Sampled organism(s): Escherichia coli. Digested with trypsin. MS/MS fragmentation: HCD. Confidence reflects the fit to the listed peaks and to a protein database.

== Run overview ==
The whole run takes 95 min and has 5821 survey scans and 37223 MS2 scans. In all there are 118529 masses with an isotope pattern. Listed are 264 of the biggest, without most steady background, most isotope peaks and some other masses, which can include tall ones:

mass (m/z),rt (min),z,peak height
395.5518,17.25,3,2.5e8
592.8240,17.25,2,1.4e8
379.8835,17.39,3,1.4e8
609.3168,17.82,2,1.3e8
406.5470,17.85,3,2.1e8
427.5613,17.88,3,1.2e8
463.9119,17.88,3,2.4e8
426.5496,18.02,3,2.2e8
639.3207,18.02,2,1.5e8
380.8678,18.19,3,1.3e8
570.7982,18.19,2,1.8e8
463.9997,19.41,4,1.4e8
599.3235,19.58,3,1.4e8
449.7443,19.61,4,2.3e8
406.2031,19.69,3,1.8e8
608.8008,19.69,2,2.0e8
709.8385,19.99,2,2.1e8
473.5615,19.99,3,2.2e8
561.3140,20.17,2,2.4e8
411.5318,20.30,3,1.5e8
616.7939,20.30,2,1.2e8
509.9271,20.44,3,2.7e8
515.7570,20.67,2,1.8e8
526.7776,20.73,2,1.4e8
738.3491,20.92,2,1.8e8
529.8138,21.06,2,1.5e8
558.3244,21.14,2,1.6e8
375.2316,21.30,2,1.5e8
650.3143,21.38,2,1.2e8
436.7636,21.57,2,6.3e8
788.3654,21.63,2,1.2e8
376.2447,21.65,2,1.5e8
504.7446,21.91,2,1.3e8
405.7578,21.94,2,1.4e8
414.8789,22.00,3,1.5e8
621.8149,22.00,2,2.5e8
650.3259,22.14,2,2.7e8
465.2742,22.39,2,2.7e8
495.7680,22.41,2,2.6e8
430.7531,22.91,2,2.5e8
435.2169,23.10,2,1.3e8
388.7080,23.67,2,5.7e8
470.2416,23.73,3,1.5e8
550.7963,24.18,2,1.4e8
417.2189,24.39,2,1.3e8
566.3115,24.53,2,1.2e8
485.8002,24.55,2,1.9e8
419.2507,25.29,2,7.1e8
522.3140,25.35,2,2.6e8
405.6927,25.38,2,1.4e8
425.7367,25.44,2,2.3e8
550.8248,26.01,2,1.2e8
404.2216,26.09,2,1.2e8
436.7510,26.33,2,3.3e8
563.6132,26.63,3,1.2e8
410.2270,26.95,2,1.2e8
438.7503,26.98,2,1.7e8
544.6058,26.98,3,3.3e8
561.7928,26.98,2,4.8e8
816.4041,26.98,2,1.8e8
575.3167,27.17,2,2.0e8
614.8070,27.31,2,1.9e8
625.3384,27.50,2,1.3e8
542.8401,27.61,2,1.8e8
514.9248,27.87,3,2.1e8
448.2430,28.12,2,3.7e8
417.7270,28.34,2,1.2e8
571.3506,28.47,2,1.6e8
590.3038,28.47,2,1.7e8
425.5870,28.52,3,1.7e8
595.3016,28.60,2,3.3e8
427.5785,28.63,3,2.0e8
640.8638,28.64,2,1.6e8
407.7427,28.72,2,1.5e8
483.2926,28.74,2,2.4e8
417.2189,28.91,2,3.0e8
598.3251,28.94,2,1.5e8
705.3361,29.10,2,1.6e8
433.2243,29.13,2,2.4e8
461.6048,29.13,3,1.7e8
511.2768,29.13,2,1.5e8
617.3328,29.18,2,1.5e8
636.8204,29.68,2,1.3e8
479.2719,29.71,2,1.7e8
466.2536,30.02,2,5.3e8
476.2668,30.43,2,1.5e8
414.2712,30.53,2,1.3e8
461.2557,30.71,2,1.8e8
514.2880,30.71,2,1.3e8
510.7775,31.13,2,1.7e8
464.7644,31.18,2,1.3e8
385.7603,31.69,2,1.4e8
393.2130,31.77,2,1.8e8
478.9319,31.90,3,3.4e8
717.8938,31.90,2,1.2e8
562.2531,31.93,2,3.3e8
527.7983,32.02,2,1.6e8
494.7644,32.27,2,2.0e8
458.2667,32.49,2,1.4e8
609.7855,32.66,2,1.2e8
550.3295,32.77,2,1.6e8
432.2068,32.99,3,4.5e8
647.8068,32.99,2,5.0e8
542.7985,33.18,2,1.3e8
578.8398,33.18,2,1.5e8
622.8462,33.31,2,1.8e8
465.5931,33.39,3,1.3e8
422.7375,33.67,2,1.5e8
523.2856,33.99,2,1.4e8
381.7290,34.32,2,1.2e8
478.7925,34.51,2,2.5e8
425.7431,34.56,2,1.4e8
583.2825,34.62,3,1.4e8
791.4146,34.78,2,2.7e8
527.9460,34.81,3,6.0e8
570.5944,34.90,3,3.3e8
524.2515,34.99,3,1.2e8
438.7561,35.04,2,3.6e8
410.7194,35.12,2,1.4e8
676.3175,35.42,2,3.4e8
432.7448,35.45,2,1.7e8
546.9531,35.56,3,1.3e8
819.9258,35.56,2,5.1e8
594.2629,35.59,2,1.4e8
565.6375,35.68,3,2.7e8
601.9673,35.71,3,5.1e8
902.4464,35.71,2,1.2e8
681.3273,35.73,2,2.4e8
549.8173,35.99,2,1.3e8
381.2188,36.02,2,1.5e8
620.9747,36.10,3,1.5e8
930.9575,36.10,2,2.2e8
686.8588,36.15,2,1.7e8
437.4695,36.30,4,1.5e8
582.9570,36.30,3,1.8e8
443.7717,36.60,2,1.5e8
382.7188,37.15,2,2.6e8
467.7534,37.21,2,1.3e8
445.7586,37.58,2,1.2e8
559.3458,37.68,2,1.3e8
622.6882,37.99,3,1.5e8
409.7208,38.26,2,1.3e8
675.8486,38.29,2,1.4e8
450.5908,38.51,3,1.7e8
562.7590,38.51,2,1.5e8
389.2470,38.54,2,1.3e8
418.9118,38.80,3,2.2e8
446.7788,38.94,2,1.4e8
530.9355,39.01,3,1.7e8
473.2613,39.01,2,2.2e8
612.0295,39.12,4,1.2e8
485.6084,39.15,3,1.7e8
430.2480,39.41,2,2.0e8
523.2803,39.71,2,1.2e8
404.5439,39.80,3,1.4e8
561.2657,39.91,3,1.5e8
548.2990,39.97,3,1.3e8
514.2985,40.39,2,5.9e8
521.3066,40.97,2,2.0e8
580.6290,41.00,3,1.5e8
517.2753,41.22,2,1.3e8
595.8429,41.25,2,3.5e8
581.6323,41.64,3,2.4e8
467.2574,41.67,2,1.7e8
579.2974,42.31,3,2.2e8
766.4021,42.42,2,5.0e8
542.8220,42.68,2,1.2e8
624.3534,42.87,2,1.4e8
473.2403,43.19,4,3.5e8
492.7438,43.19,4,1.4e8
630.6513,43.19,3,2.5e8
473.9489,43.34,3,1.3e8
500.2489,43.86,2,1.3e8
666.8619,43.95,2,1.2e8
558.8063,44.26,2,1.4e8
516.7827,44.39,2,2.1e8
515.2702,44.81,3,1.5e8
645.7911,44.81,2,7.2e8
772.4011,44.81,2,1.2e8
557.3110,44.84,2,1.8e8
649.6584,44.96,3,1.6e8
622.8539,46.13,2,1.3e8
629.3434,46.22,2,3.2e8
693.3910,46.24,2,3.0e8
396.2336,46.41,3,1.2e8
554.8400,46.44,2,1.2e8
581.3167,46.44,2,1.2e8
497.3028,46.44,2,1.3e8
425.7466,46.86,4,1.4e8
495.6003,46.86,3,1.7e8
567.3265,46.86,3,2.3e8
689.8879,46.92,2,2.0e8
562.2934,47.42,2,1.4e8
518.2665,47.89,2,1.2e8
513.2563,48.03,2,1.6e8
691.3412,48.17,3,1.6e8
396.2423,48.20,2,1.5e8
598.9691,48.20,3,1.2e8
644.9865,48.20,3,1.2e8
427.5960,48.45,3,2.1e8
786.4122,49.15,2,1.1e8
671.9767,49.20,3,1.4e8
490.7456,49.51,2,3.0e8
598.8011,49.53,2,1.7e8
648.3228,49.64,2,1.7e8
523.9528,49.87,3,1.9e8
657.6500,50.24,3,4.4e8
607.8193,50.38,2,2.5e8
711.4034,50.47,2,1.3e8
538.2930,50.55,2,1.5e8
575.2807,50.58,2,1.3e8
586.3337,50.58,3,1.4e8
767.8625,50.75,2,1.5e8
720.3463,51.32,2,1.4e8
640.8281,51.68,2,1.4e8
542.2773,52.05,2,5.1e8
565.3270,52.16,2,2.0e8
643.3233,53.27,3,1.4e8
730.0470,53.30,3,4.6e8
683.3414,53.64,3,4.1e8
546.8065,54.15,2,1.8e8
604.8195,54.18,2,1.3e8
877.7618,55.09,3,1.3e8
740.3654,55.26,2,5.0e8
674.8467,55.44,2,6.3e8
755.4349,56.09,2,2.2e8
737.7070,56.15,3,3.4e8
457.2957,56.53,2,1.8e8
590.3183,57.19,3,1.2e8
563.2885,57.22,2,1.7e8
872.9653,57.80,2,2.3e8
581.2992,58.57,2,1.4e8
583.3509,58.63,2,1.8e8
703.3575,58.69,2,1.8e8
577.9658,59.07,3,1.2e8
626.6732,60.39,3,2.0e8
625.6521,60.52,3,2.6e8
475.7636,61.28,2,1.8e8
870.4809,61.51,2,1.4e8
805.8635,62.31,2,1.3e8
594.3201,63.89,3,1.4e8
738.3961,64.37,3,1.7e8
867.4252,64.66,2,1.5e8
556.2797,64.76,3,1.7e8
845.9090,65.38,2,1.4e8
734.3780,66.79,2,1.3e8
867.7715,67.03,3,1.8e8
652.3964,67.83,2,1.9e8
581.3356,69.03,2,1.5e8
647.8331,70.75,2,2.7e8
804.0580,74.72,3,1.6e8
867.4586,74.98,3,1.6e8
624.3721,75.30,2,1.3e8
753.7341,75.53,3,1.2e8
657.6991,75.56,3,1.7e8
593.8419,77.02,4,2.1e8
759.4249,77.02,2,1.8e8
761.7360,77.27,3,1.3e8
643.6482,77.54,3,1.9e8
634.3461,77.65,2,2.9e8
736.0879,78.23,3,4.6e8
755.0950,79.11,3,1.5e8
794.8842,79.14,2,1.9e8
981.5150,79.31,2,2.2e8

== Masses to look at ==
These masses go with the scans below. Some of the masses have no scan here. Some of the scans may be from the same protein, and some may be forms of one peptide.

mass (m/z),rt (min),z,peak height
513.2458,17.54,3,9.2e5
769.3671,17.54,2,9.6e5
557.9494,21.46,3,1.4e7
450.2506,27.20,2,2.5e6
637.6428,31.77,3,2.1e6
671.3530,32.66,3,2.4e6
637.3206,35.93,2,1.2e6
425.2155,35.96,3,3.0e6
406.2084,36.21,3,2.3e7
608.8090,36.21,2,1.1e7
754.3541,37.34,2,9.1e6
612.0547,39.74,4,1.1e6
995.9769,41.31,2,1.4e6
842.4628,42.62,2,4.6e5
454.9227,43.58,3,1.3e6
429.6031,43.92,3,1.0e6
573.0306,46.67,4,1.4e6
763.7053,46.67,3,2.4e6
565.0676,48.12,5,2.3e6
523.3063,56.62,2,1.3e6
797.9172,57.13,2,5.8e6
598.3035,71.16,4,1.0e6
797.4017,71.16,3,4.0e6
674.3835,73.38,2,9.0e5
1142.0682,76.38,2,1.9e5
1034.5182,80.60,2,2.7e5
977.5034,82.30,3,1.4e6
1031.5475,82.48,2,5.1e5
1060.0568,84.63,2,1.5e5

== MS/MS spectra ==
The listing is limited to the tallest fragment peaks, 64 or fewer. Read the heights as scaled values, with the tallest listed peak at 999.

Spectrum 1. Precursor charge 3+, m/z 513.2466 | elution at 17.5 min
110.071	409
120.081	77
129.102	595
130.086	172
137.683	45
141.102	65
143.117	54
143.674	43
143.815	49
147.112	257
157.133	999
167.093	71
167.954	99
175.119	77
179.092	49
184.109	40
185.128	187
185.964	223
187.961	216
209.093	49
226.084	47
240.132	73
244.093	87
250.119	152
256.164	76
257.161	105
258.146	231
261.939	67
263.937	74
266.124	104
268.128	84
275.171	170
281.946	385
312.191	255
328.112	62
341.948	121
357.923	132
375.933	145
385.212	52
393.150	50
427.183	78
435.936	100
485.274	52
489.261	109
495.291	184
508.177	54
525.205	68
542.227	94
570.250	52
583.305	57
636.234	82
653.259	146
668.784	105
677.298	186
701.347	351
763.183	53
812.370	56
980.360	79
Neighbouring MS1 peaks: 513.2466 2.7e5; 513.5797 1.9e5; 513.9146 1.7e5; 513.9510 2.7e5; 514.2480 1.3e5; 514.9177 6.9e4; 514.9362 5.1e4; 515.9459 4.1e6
Explained peaks: y1 at 147.112, y2 at 275.171, y4 at 489.261, y6 at 701.347, y12^2 at 677.298, b2 at 185.128, y1-H2O at 129.102, y1-NH3 at 130.086, y2-H2O at 257.161, y2-NH3 at 258.146, y7-NH3 at 812.370, y12-NH3^2 at 668.784, a2 at 157.133, int. PDD at 328.112, int. PDDV at 427.183, immonium H at 110.071
Plausible peptides:
- ALNEGSHQPDDVQK | 90%
Protein: Cell division protein ZapE (zapE, P64613)

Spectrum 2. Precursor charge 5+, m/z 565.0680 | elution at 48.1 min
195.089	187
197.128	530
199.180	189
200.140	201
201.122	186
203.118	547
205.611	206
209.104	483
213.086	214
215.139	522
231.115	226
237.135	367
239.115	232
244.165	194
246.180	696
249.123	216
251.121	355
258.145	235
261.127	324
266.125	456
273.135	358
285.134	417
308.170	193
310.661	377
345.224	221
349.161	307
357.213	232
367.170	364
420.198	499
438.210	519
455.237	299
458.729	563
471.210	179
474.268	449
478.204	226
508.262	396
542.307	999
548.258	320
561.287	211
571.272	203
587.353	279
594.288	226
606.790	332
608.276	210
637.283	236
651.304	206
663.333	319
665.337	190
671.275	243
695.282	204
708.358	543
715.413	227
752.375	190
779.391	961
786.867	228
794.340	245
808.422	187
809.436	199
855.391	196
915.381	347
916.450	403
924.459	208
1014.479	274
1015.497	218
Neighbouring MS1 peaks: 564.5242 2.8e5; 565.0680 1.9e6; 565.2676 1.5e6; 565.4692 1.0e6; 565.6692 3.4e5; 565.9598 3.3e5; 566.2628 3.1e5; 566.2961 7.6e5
Explained peaks: y2 at 246.180, y5 at 561.287, y6 at 708.358, y8 at 916.450, y8^2 at 458.729, y9^2 at 508.262, y11^2 at 594.288, y12^2 at 651.304, y15^2 at 786.867, y16^2 at 855.391, b3 at 266.125, b4 at 367.170, b5 at 438.210, b7 at 665.337, y3-H2O at 357.213, b4-H2O at 349.161, b5-H2O at 420.198, b6-H2O at 548.258, int. VHA at 308.170, int. VHAF at 455.237, int. WFH at 471.210
Plausible peptides:
- AGHTAQVNWFHAAENGDVHAFADEVK | 99%
Protein: Flavohemoprotein (hmp, Q7ABK6)

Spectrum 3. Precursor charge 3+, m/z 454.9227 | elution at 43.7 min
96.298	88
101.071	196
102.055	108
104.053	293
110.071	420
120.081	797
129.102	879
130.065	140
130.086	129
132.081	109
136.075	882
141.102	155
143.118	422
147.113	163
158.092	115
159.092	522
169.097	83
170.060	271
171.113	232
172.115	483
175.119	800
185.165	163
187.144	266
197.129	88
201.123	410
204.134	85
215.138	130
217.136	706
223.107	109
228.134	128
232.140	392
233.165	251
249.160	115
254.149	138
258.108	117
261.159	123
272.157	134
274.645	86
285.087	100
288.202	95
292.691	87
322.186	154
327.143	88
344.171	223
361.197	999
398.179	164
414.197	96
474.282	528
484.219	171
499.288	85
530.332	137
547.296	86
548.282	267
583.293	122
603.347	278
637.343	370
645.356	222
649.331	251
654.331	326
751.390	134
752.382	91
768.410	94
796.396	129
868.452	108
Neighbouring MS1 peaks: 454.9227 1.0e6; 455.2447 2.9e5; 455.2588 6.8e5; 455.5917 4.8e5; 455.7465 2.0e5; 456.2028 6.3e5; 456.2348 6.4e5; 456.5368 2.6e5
Explained peaks: y1 at 175.119, y2 at 361.197, y3 at 474.282, y4 at 637.343, y5 at 751.390, b4 at 499.288, y1-NH3 at 158.092, y2-NH3 at 344.171, immonium Q at 101.071, immonium E at 102.055, immonium Y at 136.075, immonium W at 159.092
Plausible peptides:
- LKQELNYLWR | 99%
Protein: Transcription elongation factor GreB (greB, P64274)

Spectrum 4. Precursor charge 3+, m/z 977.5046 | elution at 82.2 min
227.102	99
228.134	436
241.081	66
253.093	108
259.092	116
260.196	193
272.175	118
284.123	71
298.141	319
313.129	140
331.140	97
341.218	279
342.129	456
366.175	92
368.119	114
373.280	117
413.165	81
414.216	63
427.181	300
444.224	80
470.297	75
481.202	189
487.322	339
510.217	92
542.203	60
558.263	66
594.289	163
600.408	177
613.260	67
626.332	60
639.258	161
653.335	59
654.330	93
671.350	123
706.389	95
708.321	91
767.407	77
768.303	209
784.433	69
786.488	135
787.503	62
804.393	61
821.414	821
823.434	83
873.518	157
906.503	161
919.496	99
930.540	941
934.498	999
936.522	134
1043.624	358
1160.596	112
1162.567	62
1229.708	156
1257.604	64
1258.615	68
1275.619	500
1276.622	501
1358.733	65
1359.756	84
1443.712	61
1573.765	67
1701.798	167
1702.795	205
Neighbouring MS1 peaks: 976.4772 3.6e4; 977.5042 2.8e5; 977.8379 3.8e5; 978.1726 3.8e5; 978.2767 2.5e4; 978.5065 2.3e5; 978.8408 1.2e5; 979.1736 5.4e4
Explained peaks: y2 at 260.196, y3 at 373.280, y4 at 487.322, y5 at 600.408, y6 at 786.488, y7 at 873.518, y8 at 930.540, y9 at 1043.624, y10 at 1229.708, y11 at 1358.733, b2 at 228.134, b3 at 341.218, b6 at 706.389, b7 at 821.414, b8 at 934.498, b10 at 1160.596, b11 at 1275.619, b13 at 1443.712, b15 at 1701.798, y4-NH3 at 470.297, b7-NH3 at 804.393, b11-H2O at 1257.604, a8 at 906.503, int. PE at 227.102, int. EE-H2O at 241.081, int. DH at 253.093, int. EE at 259.092, int. DPA at 284.123, int. PAE at 298.141, int. GSW-H2O at 313.129, int. GSW at 331.140, int. PED at 342.129, int. LDH at 366.175, int. DHD at 368.119, int. EDPA at 413.165, int. WIN at 414.216, int. PAEE at 427.181, int. WLGS at 444.224, int. LDHD at 481.202, int. PEDPA at 510.217, int. PAEEW at 613.260, int. PEDPAE at 639.258, b11-H2O+i at 1258.615, b11+i at 1276.622, b15+i at 1702.795
Plausible peptides:
- INILDHDIPEDPAEEWLGSWINLLK | 99%
Protein: Protein MioC (mioC, P58208)

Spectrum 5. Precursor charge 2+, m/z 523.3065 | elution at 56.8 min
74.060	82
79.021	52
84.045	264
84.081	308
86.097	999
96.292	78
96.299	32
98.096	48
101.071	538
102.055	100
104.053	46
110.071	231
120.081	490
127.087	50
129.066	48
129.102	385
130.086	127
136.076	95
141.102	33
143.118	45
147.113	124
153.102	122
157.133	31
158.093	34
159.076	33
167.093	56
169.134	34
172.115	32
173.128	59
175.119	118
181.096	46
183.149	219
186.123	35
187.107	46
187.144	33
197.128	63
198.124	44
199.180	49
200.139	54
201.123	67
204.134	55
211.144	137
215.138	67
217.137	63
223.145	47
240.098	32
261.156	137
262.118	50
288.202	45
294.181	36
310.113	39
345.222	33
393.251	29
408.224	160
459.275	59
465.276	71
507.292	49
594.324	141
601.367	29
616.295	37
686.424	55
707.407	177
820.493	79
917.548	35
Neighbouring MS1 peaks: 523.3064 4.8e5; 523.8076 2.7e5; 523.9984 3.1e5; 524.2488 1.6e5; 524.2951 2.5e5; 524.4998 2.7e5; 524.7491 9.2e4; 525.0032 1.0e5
Explained peaks: y1 at 147.113, y2 at 204.134, y3 at 261.156, y4 at 408.224, y5 at 507.292, y6 at 594.324, y7 at 707.407, y8 at 820.493, y9 at 917.548, y9^2 at 459.275, b1 at 129.066, y1-H2O at 129.102, y1-NH3 at 130.086, y2-H2O at 186.123, y2-NH3 at 187.107, a1 at 101.071, a2 at 198.124, int. LS-CO at 173.128, int. PL-CO at 183.149, int. LS at 201.123, int. PL at 211.144, int. FGG at 262.118, immonium K-NH3 at 84.081, immonium L/I at 86.097, immonium F at 120.081
Plausible peptides:
- [Carbamidomethyl]-APLLSVFGGK | 90%
Protein: Aerobic glycerol-3-phosphate dehydrogenase (glpD, P13035)

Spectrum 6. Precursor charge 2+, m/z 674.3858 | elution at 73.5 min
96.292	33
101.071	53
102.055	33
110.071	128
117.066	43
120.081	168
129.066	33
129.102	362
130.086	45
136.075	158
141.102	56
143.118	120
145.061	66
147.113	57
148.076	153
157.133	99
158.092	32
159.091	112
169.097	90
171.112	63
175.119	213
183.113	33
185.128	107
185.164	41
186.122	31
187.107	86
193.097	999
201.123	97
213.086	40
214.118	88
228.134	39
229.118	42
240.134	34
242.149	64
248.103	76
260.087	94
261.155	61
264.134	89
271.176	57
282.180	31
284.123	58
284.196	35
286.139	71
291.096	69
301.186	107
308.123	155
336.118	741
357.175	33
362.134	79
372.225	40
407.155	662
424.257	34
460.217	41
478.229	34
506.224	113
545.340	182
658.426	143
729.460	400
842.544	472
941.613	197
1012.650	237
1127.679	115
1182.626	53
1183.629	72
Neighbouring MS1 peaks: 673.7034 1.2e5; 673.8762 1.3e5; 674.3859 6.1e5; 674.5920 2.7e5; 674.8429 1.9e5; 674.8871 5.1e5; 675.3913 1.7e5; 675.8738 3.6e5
Explained peaks: y1 at 175.119, y5 at 545.340, y6 at 658.426, y7 at 729.460, y8 at 842.544, y9 at 941.613, y10 at 1012.650, y11 at 1127.679, b2 at 336.118, b3 at 407.155, b4 at 506.224, y1-NH3 at 158.092, y2-NH3 at 271.176, a1 at 193.097, a2 at 308.123, a4 at 478.229, int. AV-CO at 143.118, int. IA-CO at 157.133, int. AV at 171.112, int. TV-H2O at 183.113, int. IA at 185.128, int. TV at 201.123, int. ALG at 242.149, int. AVI at 284.196, int. DAV at 286.139, immonium Y at 136.075
Plausible peptides:
- [Carbamidomethyl]-YDAVIALGTVIR | 85%
Protein: 6,7-dimethyl-8-ribityllumazine synthase (ribH, P61717)

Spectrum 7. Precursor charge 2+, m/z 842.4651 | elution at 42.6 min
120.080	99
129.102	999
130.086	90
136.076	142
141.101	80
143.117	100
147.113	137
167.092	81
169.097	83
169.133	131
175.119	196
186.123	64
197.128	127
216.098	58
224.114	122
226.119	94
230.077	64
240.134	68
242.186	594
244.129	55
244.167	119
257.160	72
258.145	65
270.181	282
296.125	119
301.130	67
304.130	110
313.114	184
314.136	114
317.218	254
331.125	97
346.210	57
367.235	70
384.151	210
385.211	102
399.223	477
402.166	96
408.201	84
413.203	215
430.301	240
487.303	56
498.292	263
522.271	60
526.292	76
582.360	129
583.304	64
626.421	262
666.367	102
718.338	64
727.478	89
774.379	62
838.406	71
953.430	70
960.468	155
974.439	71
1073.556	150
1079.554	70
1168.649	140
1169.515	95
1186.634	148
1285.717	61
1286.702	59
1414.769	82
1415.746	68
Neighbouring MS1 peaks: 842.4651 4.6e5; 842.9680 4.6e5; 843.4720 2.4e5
Explained peaks: none made
Plausible peptides: none found

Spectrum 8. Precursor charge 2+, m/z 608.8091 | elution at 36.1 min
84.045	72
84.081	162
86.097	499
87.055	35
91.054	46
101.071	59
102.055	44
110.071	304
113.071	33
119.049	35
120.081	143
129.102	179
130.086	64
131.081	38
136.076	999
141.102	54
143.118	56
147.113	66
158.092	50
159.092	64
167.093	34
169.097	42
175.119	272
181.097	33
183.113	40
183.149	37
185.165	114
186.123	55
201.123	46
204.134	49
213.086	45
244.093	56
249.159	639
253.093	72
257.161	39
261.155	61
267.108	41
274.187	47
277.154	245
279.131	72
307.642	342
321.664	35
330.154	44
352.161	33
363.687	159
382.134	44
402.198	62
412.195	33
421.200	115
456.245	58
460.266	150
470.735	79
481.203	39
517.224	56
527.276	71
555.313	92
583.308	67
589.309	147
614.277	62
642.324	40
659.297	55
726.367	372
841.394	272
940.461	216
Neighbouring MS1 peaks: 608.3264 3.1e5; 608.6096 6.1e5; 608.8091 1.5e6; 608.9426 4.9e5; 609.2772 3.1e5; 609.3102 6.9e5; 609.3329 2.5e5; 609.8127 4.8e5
Explained peaks: y1 at 175.119, y2 at 274.187, y3 at 460.266, y4 at 589.309, y5 at 726.367, y5^2 at 363.687, y6 at 841.394, y6^2 at 421.200, y7 at 940.461, y7^2 at 470.735, y8^2 at 527.276, b2 at 277.154, y1-NH3 at 158.092, y2-NH3 at 257.161, y6-H2O^2 at 412.195, a2 at 249.159, int. DH at 253.093, int. HE at 267.108, int. VDH at 352.161, int. DHE at 382.134, int. VDHE at 481.203, immonium E-H2O at 84.045, immonium L/I at 86.097, immonium E at 102.055, immonium H at 110.071, immonium Y at 136.076, immonium W at 159.092
Plausible peptides:
- YLVDHEWVR | 99%
Protein: Aerobic glycerol-3-phosphate dehydrogenase (glpD, P13035)

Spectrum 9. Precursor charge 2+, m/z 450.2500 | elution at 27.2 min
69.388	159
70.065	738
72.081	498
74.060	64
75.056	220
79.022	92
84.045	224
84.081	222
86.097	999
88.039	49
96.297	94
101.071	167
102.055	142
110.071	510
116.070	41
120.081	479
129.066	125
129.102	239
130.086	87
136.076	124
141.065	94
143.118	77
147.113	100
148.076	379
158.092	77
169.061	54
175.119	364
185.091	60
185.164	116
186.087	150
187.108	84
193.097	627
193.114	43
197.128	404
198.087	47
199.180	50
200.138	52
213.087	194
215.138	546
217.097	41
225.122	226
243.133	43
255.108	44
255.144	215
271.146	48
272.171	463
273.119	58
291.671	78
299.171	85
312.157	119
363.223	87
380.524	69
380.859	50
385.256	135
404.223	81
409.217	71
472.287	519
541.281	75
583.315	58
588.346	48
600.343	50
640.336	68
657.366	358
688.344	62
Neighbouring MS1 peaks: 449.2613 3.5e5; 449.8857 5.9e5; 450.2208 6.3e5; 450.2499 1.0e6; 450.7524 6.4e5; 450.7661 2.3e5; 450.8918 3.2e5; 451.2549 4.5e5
Explained peaks: y1 at 175.119, y2 at 272.171, y3 at 385.256, y4 at 472.287, y5 at 600.343, y6 at 657.366, b2 at 243.133, y1-NH3 at 158.092, y2-NH3 at 255.144, y5-NH3 at 583.315, y5-H2O^2 at 291.671, y6-NH3 at 640.336, b2-H2O at 225.122, a1 at 102.055, a2 at 215.138, int. GQ at 186.087, int. GQS-H2O at 255.108, int. GQS at 273.119, int. LGQ at 299.171, immonium P at 70.065, immonium E-H2O at 84.045, immonium L/I at 86.097, immonium Q at 101.071
Plausible peptides:
- ELGQSLPR | 99%
Protein: Flavohemoprotein (hmp, Q7ABK6)

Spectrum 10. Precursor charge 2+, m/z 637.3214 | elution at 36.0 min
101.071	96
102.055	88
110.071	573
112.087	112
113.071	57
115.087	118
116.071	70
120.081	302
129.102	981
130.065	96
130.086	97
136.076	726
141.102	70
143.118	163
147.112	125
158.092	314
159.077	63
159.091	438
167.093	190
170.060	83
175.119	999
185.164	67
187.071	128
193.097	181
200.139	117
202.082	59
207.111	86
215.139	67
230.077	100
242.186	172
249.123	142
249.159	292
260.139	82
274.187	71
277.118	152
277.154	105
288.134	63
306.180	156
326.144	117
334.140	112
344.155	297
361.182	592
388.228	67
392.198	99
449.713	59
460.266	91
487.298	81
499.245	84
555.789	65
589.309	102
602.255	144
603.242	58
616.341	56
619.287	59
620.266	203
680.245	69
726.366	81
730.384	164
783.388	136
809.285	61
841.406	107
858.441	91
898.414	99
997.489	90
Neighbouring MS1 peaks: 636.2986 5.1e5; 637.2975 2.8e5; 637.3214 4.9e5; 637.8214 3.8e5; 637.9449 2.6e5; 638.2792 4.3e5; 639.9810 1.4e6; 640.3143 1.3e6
Relative to scan 8, the neutral mass is about 57.02 Da heavier. Recurring here: that scan's b2, y1, y2, y3 and y4. Moved by the same mass, divided by the ion's charge: scan 8's y5 to 783.388, y5^2 to 392.198, y6 to 898.414, y6^2 to 449.713, y7 to 997.489.
Explained peaks: y1 at 175.119, y2 at 274.187, y3 at 460.266, y4 at 589.309, y5 at 783.388, y5^2 at 392.198, y6 at 898.414, y6^2 at 449.713, y7 at 997.489, y7^2 at 499.245, y8^2 at 555.789, b2 at 277.154, y1-NH3 at 158.092, a2 at 249.159, immonium E at 102.055, immonium H at 110.071, immonium R-NH3 at 112.087, immonium Y at 136.076, immonium W at 159.091
Plausible peptides:
- YLVDH[Carbamidomethyl]EWVR | 75%
Protein: Aerobic glycerol-3-phosphate dehydrogenase (glpD, P13035), if the peptide is right

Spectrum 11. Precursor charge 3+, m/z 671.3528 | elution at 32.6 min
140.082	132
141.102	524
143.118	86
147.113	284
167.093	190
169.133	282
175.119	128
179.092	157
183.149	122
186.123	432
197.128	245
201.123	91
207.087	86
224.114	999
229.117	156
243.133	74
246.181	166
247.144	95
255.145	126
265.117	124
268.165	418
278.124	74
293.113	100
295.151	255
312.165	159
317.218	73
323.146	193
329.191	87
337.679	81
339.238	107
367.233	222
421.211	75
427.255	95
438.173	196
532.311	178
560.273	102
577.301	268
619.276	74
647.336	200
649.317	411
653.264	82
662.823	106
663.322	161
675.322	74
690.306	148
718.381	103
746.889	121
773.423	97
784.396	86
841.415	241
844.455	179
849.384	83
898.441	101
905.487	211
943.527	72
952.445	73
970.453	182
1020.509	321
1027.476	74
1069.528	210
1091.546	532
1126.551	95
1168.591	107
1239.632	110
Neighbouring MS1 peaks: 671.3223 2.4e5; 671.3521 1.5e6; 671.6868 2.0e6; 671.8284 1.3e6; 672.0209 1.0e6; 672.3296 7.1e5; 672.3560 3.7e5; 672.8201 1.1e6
Explained peaks: none made
Plausible peptides: no peptide assigned

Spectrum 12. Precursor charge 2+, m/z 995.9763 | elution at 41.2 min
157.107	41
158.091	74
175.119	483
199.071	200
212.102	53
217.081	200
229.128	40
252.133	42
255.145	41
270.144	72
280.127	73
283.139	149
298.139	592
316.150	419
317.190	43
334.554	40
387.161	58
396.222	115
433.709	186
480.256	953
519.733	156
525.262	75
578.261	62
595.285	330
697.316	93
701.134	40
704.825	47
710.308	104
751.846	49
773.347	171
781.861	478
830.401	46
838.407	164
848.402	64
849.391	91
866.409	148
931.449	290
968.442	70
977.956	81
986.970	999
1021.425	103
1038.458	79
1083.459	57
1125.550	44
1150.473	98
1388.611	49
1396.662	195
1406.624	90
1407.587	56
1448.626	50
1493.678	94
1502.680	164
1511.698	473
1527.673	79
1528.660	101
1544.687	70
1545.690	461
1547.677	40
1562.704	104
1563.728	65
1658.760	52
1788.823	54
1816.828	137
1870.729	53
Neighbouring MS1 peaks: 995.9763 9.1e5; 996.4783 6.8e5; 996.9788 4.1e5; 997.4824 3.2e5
Explained peaks: y1 at 175.119, y3 at 317.190, y4 at 480.256, y5 at 595.285, y6 at 710.308, y7 at 866.409, y9 at 1038.458, y9^2 at 519.733, y13^2 at 704.825, y15 at 1562.704, y15^2 at 781.861, y16^2 at 838.407, y18^2 at 931.449, b2 at 217.081, b3 at 316.150, b12 at 1125.550, b14 at 1396.662, b15 at 1511.698, b18 at 1816.828, y1-H2O at 157.107, y1-NH3 at 158.091, y2-NH3 at 229.128, y5-NH3 at 578.261, y7-H2O at 848.402, y7-NH3 at 849.391, y9-NH3 at 1021.425, y10-NH3 at 1150.473, y14-NH3 at 1448.626, y15-NH3 at 1545.690, y15-NH3^2 at 773.347, y16-NH3 at 1658.760, b2-H2O at 199.071, b3-H2O at 298.139, b15-H2O at 1493.678, parent-H2O^2 at 986.970, int. PGG at 212.102, int. PGGA at 283.139, int. DRD at 387.161, int. PGGAI at 396.222
Plausible peptides:
- ESVLPGGAIEGDRDDYAAR | 99%
Protein: Aerobic glycerol-3-phosphate dehydrogenase (glpD, P13035)

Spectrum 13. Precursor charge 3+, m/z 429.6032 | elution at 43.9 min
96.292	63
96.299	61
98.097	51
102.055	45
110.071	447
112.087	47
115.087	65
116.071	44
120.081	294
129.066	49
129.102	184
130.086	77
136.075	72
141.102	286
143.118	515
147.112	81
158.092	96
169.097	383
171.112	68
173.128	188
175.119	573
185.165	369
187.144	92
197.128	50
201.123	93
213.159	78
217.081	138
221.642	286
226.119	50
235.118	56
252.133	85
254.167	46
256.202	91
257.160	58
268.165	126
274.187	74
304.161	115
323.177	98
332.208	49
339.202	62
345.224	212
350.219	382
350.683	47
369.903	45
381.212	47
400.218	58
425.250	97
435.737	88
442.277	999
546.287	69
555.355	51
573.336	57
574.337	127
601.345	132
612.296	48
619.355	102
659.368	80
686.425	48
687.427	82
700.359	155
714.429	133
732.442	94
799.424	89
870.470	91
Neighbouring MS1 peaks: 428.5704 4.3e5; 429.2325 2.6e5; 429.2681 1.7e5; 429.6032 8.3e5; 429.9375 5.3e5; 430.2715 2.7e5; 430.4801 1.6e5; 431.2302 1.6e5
Explained peaks: y1 at 175.119, y2 at 274.187, y3 at 345.224, y4 at 442.277, y4^2 at 221.642, y5 at 555.355, b2 at 213.159, b3 at 350.219, b6 at 619.355, b7 at 732.442, y1-NH3 at 158.092, y2-NH3 at 257.160, y4-NH3 at 425.250, b3-H2O at 332.208, b6-H2O at 601.345, b7-H2O at 714.429, a2 at 185.165, int. PA-CO at 141.102, int. AV-CO at 143.118, int. PA at 169.097, int. AV at 171.112, int. HP at 235.118, int. PAV at 268.165, immonium H at 110.071, immonium R-NH3 at 112.087
Plausible peptides:
- VLHPATLLPAVR | 99%
Protein: Lysine-sensitive aspartokinase 3 (lysC, P08660)

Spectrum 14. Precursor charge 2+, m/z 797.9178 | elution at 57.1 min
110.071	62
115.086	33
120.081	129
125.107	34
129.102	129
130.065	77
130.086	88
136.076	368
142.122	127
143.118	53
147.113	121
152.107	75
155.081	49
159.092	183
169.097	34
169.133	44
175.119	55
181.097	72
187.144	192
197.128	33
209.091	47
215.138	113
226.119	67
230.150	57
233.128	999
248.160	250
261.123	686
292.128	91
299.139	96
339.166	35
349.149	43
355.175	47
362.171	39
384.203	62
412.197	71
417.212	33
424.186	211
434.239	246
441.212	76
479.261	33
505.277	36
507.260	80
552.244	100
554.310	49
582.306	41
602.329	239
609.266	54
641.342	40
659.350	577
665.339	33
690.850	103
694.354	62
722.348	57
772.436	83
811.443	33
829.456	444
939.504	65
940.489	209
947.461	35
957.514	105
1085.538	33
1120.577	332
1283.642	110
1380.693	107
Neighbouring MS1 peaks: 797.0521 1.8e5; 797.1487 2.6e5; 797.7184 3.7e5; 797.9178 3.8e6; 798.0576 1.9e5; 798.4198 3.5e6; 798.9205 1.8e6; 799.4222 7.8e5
Explained peaks: y1 at 147.113, y2 at 248.160, y3 at 434.239, y4 at 505.277, y5 at 602.329, y6 at 659.350, y7 at 772.436, y8 at 829.456, y9 at 957.514, y9^2 at 479.261, y10 at 1120.577, y11 at 1283.642, y12 at 1380.693, y12^2 at 690.850, b2 at 215.138, y1-H2O at 129.102, y1-NH3 at 130.086, y2-H2O at 230.150, y3-NH3 at 417.212, y6-H2O at 641.342, y8-H2O at 811.443, y9-H2O at 939.504, y9-NH3 at 940.489, b2-H2O at 197.128, a2 at 187.144, int. GP at 155.081, int. PA at 169.097, int. GPA at 226.119, int. PY-CO at 233.128, int. PY at 261.123, int. YQ at 292.128, int. YQG at 349.149, int. PAW at 355.175, int. TPY at 362.171, int. GPAW at 412.197, int. PYY at 424.186, int. PYYQ at 552.244, int. PYYQG at 609.266, int. PYYQGI at 722.348, immonium Y at 136.076, immonium W at 159.092
Plausible peptides:
- LTPYYQGIGPAWTK | 99%
Protein: Aerobic glycerol-3-phosphate dehydrogenase (glpD, P13035)

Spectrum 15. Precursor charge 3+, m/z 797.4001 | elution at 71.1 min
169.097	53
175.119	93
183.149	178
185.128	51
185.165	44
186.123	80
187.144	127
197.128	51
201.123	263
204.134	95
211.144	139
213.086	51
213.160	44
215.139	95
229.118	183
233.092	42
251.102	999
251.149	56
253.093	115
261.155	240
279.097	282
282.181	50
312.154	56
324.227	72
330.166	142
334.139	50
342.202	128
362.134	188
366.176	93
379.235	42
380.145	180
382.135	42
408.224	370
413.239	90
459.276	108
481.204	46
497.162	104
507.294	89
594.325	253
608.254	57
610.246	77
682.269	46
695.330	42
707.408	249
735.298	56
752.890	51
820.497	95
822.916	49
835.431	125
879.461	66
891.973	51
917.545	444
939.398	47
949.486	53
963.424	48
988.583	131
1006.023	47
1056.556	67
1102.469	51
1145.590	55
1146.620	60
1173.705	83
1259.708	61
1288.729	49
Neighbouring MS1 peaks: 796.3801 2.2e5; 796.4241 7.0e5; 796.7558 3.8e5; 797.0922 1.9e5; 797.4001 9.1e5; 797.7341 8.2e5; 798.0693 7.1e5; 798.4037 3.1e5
Compared with scan 5, the neutral mass is about 1344.58 Da heavier. Shared peaks include scan 5's y3, y4, y5, y6, y7, y8, y9 and y9^2.
Explained peaks: y2 at 204.134, y3 at 261.155, y4 at 408.224, y5 at 507.294, y6 at 594.325, y7 at 707.408, y8 at 820.497, y9 at 917.545, y9^2 at 459.276, y10 at 988.583, y12 at 1173.705, y13 at 1288.729, y16^2 at 835.431, y17^2 at 891.973, y18^2 at 949.486, y19^2 at 1006.023, y20^2 at 1056.556, b2 at 279.097, b3 at 380.145, b5 at 608.254, b9 at 1102.469, y2-H2O at 186.123, b3-H2O at 362.134, a2 at 251.102, int. AP at 169.097, int. PL-CO at 183.149, int. TL-CO at 187.144, int. TL-H2O at 197.128, int. LS at 201.123, int. PL at 211.144, int. TL at 215.139, int. LD at 229.118, int. IH at 251.149, int. HD at 253.093, int. APL at 282.181, int. TLD-H2O at 312.154, int. PLL at 324.227, int. TLD at 330.166, int. LDI at 342.202, int. DIH at 366.176, int. HDE at 382.135, int. DIHD at 481.204, int. HDEN[Deamidated] at 497.162
Plausible peptides:
- DYTLDIHDEN[Deamidated]GKAPLLSVFGGK | 95%
Protein: Aerobic glycerol-3-phosphate dehydrogenase (glpD, P13035)

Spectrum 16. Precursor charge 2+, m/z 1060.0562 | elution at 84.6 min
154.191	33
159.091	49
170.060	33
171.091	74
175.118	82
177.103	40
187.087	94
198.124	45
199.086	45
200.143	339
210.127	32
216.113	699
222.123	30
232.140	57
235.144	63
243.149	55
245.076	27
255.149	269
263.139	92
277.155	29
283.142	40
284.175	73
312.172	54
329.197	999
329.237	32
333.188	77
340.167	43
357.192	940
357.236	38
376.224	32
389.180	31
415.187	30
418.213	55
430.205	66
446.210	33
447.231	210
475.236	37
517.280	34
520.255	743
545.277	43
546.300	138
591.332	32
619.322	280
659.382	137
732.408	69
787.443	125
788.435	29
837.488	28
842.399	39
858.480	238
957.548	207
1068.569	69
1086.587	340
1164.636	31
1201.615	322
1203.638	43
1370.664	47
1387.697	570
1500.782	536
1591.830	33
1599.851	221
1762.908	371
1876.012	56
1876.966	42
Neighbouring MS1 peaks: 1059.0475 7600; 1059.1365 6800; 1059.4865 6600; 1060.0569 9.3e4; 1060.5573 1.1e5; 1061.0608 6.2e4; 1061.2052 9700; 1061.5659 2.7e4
Explained peaks: y1 at 175.118, y2 at 232.140, y3 at 333.188, y4 at 447.231, y5 at 546.300, y6 at 659.382, y7 at 787.443, y8 at 858.480, y9 at 957.548, y10 at 1086.587, y11 at 1201.615, y12 at 1387.697, y13 at 1500.782, y14 at 1599.851, y15 at 1762.908, b2 at 357.192, b3 at 520.255, b4 at 619.322, b5 at 732.408, y4-NH3 at 430.205, y12-NH3 at 1370.664, a1 at 216.113, a2 at 329.197, a4 at 591.332, int. YV-CO at 235.144, int. DE at 245.076, int. YV at 263.139, int. LY at 277.155, int. LYV at 376.224, immonium W at 159.091
Plausible peptides:
- [Carbamidomethyl]-WLYVLWDEVAQLVNTGR | 65%
Protein: Uncharacterized protein YcbJ (ycbJ, P0AB04), if the peptide is right

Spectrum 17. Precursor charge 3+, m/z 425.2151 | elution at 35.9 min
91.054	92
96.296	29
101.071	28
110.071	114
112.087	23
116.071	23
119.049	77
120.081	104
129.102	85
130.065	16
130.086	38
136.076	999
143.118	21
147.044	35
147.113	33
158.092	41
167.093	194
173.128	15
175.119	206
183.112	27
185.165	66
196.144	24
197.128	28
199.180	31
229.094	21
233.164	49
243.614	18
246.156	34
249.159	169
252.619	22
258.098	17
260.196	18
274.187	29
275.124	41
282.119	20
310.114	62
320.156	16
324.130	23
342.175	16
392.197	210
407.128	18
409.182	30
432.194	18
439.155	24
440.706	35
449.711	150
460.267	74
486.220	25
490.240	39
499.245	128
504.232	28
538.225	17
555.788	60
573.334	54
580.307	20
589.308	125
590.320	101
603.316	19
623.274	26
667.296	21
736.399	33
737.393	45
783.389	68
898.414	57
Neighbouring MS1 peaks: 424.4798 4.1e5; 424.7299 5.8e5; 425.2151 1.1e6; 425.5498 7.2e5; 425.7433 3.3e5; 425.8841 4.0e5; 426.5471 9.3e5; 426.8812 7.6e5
Relative to scan 8, this peptide measures about 57.02 Da heavier. The peaks in common include that scan's y1, y2, y3 and y4. Shifted by that mass, divided by the ion's charge: that scan's y5 to 783.389, y5^2 to 392.197, y6 to 898.414, y6^2 to 449.711, y7^2 to 499.245.
Explained peaks: y1 at 175.119, y2 at 274.187, y3 at 460.267, y4 at 589.308, y5 at 783.389, y5^2 at 392.197, y6 at 898.414, y6^2 at 449.711, y7^2 at 499.245, y8^2 at 555.788, y1-NH3 at 158.092, y6-H2O^2 at 440.706, y7-H2O^2 at 490.240, a2 at 249.159, int. DH[Carbamidomethyl]-CO at 282.119, int. DH[Carbamidomethyl] at 310.114, int. H[Carbamidomethyl]E at 324.130, int. VDH[Carbamidomethyl] at 409.182, int. DH[Carbamidomethyl]E at 439.155, int. VDH[Carbamidomethyl]E at 538.225, immonium H at 110.071, immonium R-NH3 at 112.087, immonium Y at 136.076
Plausible peptides:
- YLVDH[Carbamidomethyl]EWVR | 90%
Protein: Aerobic glycerol-3-phosphate dehydrogenase (glpD, P13035)

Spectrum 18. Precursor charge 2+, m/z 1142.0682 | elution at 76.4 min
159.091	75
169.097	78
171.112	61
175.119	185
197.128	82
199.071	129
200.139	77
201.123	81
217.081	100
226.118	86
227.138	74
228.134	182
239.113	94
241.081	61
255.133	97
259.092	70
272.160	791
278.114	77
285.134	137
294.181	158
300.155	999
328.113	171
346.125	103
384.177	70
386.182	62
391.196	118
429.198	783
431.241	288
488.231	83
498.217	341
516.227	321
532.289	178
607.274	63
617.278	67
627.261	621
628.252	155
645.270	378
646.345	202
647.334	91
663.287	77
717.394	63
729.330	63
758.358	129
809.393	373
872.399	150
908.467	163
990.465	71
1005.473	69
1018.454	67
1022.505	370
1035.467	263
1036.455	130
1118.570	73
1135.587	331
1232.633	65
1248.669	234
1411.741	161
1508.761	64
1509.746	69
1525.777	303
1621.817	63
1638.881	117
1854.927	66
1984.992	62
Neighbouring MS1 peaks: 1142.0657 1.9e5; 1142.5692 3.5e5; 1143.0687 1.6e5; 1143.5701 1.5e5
Explained peaks: y2 at 294.181, y3 at 431.241, y4 at 532.289, y6 at 809.393, y7 at 908.467, y8 at 1022.505, y9 at 1135.587, y10 at 1248.669, y11 at 1411.741, y12 at 1525.777, y13 at 1638.881, y15 at 1854.927, b1 at 171.112, b2 at 300.155, b3 at 429.198, b4 at 516.227, b5 at 645.270, b6 at 758.358, b7 at 872.399, b8 at 1035.467, y8-NH3 at 1005.473, y9-NH3 at 1118.570, y12-NH3 at 1508.761, y13-NH3 at 1621.817, b4-H2O at 498.217, b5-H2O at 627.261, a2 at 272.160, a5 at 617.278, int. ES-H2O at 199.071, int. IN-CO at 200.139, int. ES at 217.081, int. IN at 228.134, int. TH at 239.113, int. EE-H2O at 241.081, int. EE at 259.092, int. NY at 278.114, int. HF at 285.134, int. EES-H2O at 328.113, int. EES at 346.125, int. THF at 386.182, int. INY at 391.196
Plausible peptides:
- [Carbamidomethyl]-IEESEINYLLNVYNTHFK | 90%
Protein: Aerobic glycerol-3-phosphate dehydrogenase (glpD, P13035)

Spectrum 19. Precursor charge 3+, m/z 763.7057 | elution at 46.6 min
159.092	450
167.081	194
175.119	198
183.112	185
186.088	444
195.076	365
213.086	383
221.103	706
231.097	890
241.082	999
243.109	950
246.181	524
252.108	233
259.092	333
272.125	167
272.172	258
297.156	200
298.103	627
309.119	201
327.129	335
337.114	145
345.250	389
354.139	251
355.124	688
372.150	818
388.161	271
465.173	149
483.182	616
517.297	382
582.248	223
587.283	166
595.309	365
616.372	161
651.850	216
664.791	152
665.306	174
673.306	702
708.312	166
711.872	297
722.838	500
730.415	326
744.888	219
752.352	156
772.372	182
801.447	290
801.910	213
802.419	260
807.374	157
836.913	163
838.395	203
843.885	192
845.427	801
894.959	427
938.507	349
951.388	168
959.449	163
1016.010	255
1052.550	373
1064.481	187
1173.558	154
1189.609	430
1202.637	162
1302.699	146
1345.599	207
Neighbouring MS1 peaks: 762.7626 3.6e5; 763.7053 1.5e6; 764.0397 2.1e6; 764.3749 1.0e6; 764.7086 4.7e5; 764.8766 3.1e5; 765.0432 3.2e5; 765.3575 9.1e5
Explained peaks: y2 at 246.181, y3 at 345.250, y5 at 517.297, y6 at 616.372, y7 at 730.415, y8 at 801.447, y9 at 938.507, y10 at 1052.550, y11 at 1189.609, y11^2 at 595.309, y12 at 1302.699, y12^2 at 651.850, y13^2 at 744.888, y14^2 at 801.910, y15^2 at 845.427, y16^2 at 894.959, y19^2 at 1016.010, b2 at 259.092, y15-NH3^2 at 836.913, b2-H2O at 241.082, b3-H2O at 298.103, b4-H2O at 355.124, b5-H2O at 483.182, b6-H2O at 582.248, a2 at 231.097, int. GQ at 186.088, int. GGQ at 243.109, int. HN at 252.108, int. VGD at 272.125, int. EGGQ at 372.150, int. SNW at 388.161, immonium W at 159.092
Plausible peptides:
- EEGGQVSNWLHNHANVGDVVK | 99%
Protein: Flavohemoprotein (hmp, Q7ABK6)

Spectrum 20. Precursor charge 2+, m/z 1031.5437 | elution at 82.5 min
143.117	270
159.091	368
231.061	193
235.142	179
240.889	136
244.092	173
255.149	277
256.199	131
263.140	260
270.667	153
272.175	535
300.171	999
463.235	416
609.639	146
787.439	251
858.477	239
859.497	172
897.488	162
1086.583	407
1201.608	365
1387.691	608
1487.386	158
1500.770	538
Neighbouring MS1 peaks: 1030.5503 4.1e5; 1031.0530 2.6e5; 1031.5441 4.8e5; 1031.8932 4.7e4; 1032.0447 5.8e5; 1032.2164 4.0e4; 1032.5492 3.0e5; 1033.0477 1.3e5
Explained peaks: y7 at 787.439, y8 at 858.477, y10 at 1086.583, y11 at 1201.608, y12 at 1387.691, y13 at 1500.770, b2 at 300.171, b3 at 463.235, a2 at 272.175, int. YV-CO at 235.142, int. YV at 263.140, immonium W at 159.091
Plausible peptides:
- WLYVLWDEVAQLVNTGR | 99%
Protein: Uncharacterized protein YcbJ (ycbJ, P0AB04)

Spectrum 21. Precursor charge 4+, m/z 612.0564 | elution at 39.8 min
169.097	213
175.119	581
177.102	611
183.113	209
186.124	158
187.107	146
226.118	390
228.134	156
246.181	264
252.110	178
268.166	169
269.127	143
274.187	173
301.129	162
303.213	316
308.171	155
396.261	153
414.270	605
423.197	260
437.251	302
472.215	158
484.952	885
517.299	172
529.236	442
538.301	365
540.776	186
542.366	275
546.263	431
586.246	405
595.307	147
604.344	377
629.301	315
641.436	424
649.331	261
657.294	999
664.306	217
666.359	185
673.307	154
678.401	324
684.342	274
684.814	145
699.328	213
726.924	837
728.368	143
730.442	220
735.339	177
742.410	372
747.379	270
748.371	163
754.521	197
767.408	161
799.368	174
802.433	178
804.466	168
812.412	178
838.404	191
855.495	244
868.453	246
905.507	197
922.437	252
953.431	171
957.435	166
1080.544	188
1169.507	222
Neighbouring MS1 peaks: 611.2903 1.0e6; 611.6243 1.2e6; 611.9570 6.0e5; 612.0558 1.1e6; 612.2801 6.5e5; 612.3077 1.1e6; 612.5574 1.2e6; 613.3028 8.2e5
Relative to scan 19, this peptide measures about 156.10 Da heavier. Recurring here: scan 19's y2, y5 and y11^2.
Explained peaks: y2 at 246.181, y5 at 517.299, y11^2 at 595.307, b4 at 472.215, b5 at 529.236, b6 at 657.294, b9 at 957.435, b2-NH3 at 269.127, a6 at 629.301
Plausible peptides:
- REEGGQVSNWLHNHANVGDVVK | 90%
Protein: Flavohemoprotein (hmp, Q7ABK6)

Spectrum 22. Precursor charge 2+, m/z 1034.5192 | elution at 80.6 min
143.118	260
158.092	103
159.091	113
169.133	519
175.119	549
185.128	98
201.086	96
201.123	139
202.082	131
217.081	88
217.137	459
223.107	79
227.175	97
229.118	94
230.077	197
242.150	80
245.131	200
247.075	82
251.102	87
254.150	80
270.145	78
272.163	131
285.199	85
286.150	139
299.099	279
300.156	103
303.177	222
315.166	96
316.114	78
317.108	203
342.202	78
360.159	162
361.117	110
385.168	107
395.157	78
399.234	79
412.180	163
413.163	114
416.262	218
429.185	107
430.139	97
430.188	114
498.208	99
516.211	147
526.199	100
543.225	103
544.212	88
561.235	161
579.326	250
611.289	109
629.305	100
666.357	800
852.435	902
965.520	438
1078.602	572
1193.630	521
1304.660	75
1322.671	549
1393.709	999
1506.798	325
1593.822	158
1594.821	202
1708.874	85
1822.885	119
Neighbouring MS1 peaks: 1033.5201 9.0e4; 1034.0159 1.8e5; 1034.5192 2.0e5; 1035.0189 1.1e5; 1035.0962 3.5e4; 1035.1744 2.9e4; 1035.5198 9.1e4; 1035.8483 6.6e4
Explained peaks: y1 at 175.119, y2 at 303.177, y3 at 416.262, y4 at 579.326, y5 at 666.357, y6 at 852.435, y7 at 965.520, y8 at 1078.602, y9 at 1193.630, y10 at 1322.671, y11 at 1393.709, y12 at 1506.798, y13 at 1593.822, y15 at 1822.885, b2 at 245.131, b3 at 360.159, b5 at 561.235, y1-NH3 at 158.092, y2-NH3 at 286.150, y3-NH3 at 399.234, y10-H2O at 1304.660, b5-H2O at 543.225, b5-NH3 at 544.212, a2 at 217.137, int. LA at 185.128, int. AE at 201.086, int. SL at 201.123, int. NS at 202.082, int. SY-CO at 223.107, int. LL at 227.175, int. DL at 229.118, int. DN at 230.077, int. LQ at 242.150, int. MD at 247.075, int. SY at 251.102, int. SLA-H2O at 254.150, int. SLA at 272.163, int. DNS-H2O at 299.099, int. NSL at 315.166, int. AED at 316.114, int. DNS at 317.108, int. DLL at 342.202, int. MDN at 361.117, immonium W at 159.091, y13+i at 1594.821
Plausible peptides:
- LMDNSLAEDLLWSYLQR at M+1 | 99%
Protein: Uncharacterized protein YcbJ (ycbJ, P0AB04)

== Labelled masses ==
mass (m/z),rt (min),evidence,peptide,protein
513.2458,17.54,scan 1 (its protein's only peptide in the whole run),ALNEGSHQPDDVQK,zapE (rests on one peptide)
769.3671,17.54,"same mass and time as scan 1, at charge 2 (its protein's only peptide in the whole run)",ALNEGSHQPDDVQK,zapE (rests on one peptide)
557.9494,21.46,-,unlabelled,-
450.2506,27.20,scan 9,ELGQSLPR,hmp
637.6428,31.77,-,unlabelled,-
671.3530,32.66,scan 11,unlabelled,-
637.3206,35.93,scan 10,YLVDH[Carbamidomethyl]EWVR (uncertain),"glpD, if the peptide is right"
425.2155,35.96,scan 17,YLVDH[Carbamidomethyl]EWVR,glpD
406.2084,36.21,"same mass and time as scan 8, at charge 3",YLVDHEWVR,glpD
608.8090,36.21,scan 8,YLVDHEWVR,glpD
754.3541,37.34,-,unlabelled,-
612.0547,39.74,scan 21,REEGGQVSNWLHNHANVGDVVK,hmp
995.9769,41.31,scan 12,ESVLPGGAIEGDRDDYAAR,glpD
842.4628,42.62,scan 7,unlabelled,-
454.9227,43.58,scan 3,LKQELNYLWR,greB
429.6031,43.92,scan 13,VLHPATLLPAVR,lysC
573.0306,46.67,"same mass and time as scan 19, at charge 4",EEGGQVSNWLHNHANVGDVVK,hmp
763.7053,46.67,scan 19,EEGGQVSNWLHNHANVGDVVK,hmp
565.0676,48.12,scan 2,AGHTAQVNWFHAAENGDVHAFADEVK,hmp
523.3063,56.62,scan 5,[Carbamidomethyl]-APLLSVFGGK,glpD
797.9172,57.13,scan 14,LTPYYQGIGPAWTK,glpD
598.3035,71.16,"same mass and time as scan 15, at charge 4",DYTLDIHDEN[Deamidated]GKAPLLSVFGGK,glpD
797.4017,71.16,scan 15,DYTLDIHDEN[Deamidated]GKAPLLSVFGGK,glpD
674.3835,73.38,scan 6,[Carbamidomethyl]-YDAVIALGTVIR,ribH
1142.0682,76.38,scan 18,[Carbamidomethyl]-IEESEINYLLNVYNTHFK,glpD
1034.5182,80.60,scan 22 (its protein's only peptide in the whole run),LMDNSLAEDLLWSYLQR at M+1,ycbJ (rests on one peptide)
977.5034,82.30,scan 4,INILDHDIPEDPAEEWLGSWINLLK,mioC
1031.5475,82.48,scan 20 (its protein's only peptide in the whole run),WLYVLWDEVAQLVNTGR,ycbJ (rests on one peptide)
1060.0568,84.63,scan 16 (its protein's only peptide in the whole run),[Carbamidomethyl]-WLYVLWDEVAQLVNTGR (uncertain),"ycbJ, if the peptide is right (rests on one peptide)"

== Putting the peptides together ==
- Scans 2, 9, 19 and 21: 4 peptides of Flavohemoprotein (hmp, Q7ABK6). These scans cover residues 223-244 and 284-317 of its 396 residues.
- Scans 5, 8, 12, 14, 15, 17 and 18: 6 peptides of Aerobic glycerol-3-phosphate dehydrogenase (glpD, P13035). These scans cover residues 284-301, 333-354, 369-401 and 453-461 of its 501 residues. Scan 10 may belong here too.
- Scans 20 and 22: 2 peptides of Uncharacterized protein YcbJ (ycbJ, P0AB04). These scans cover residues 235-251 and 263-279 of its 297 residues. Scan 16 may belong here too.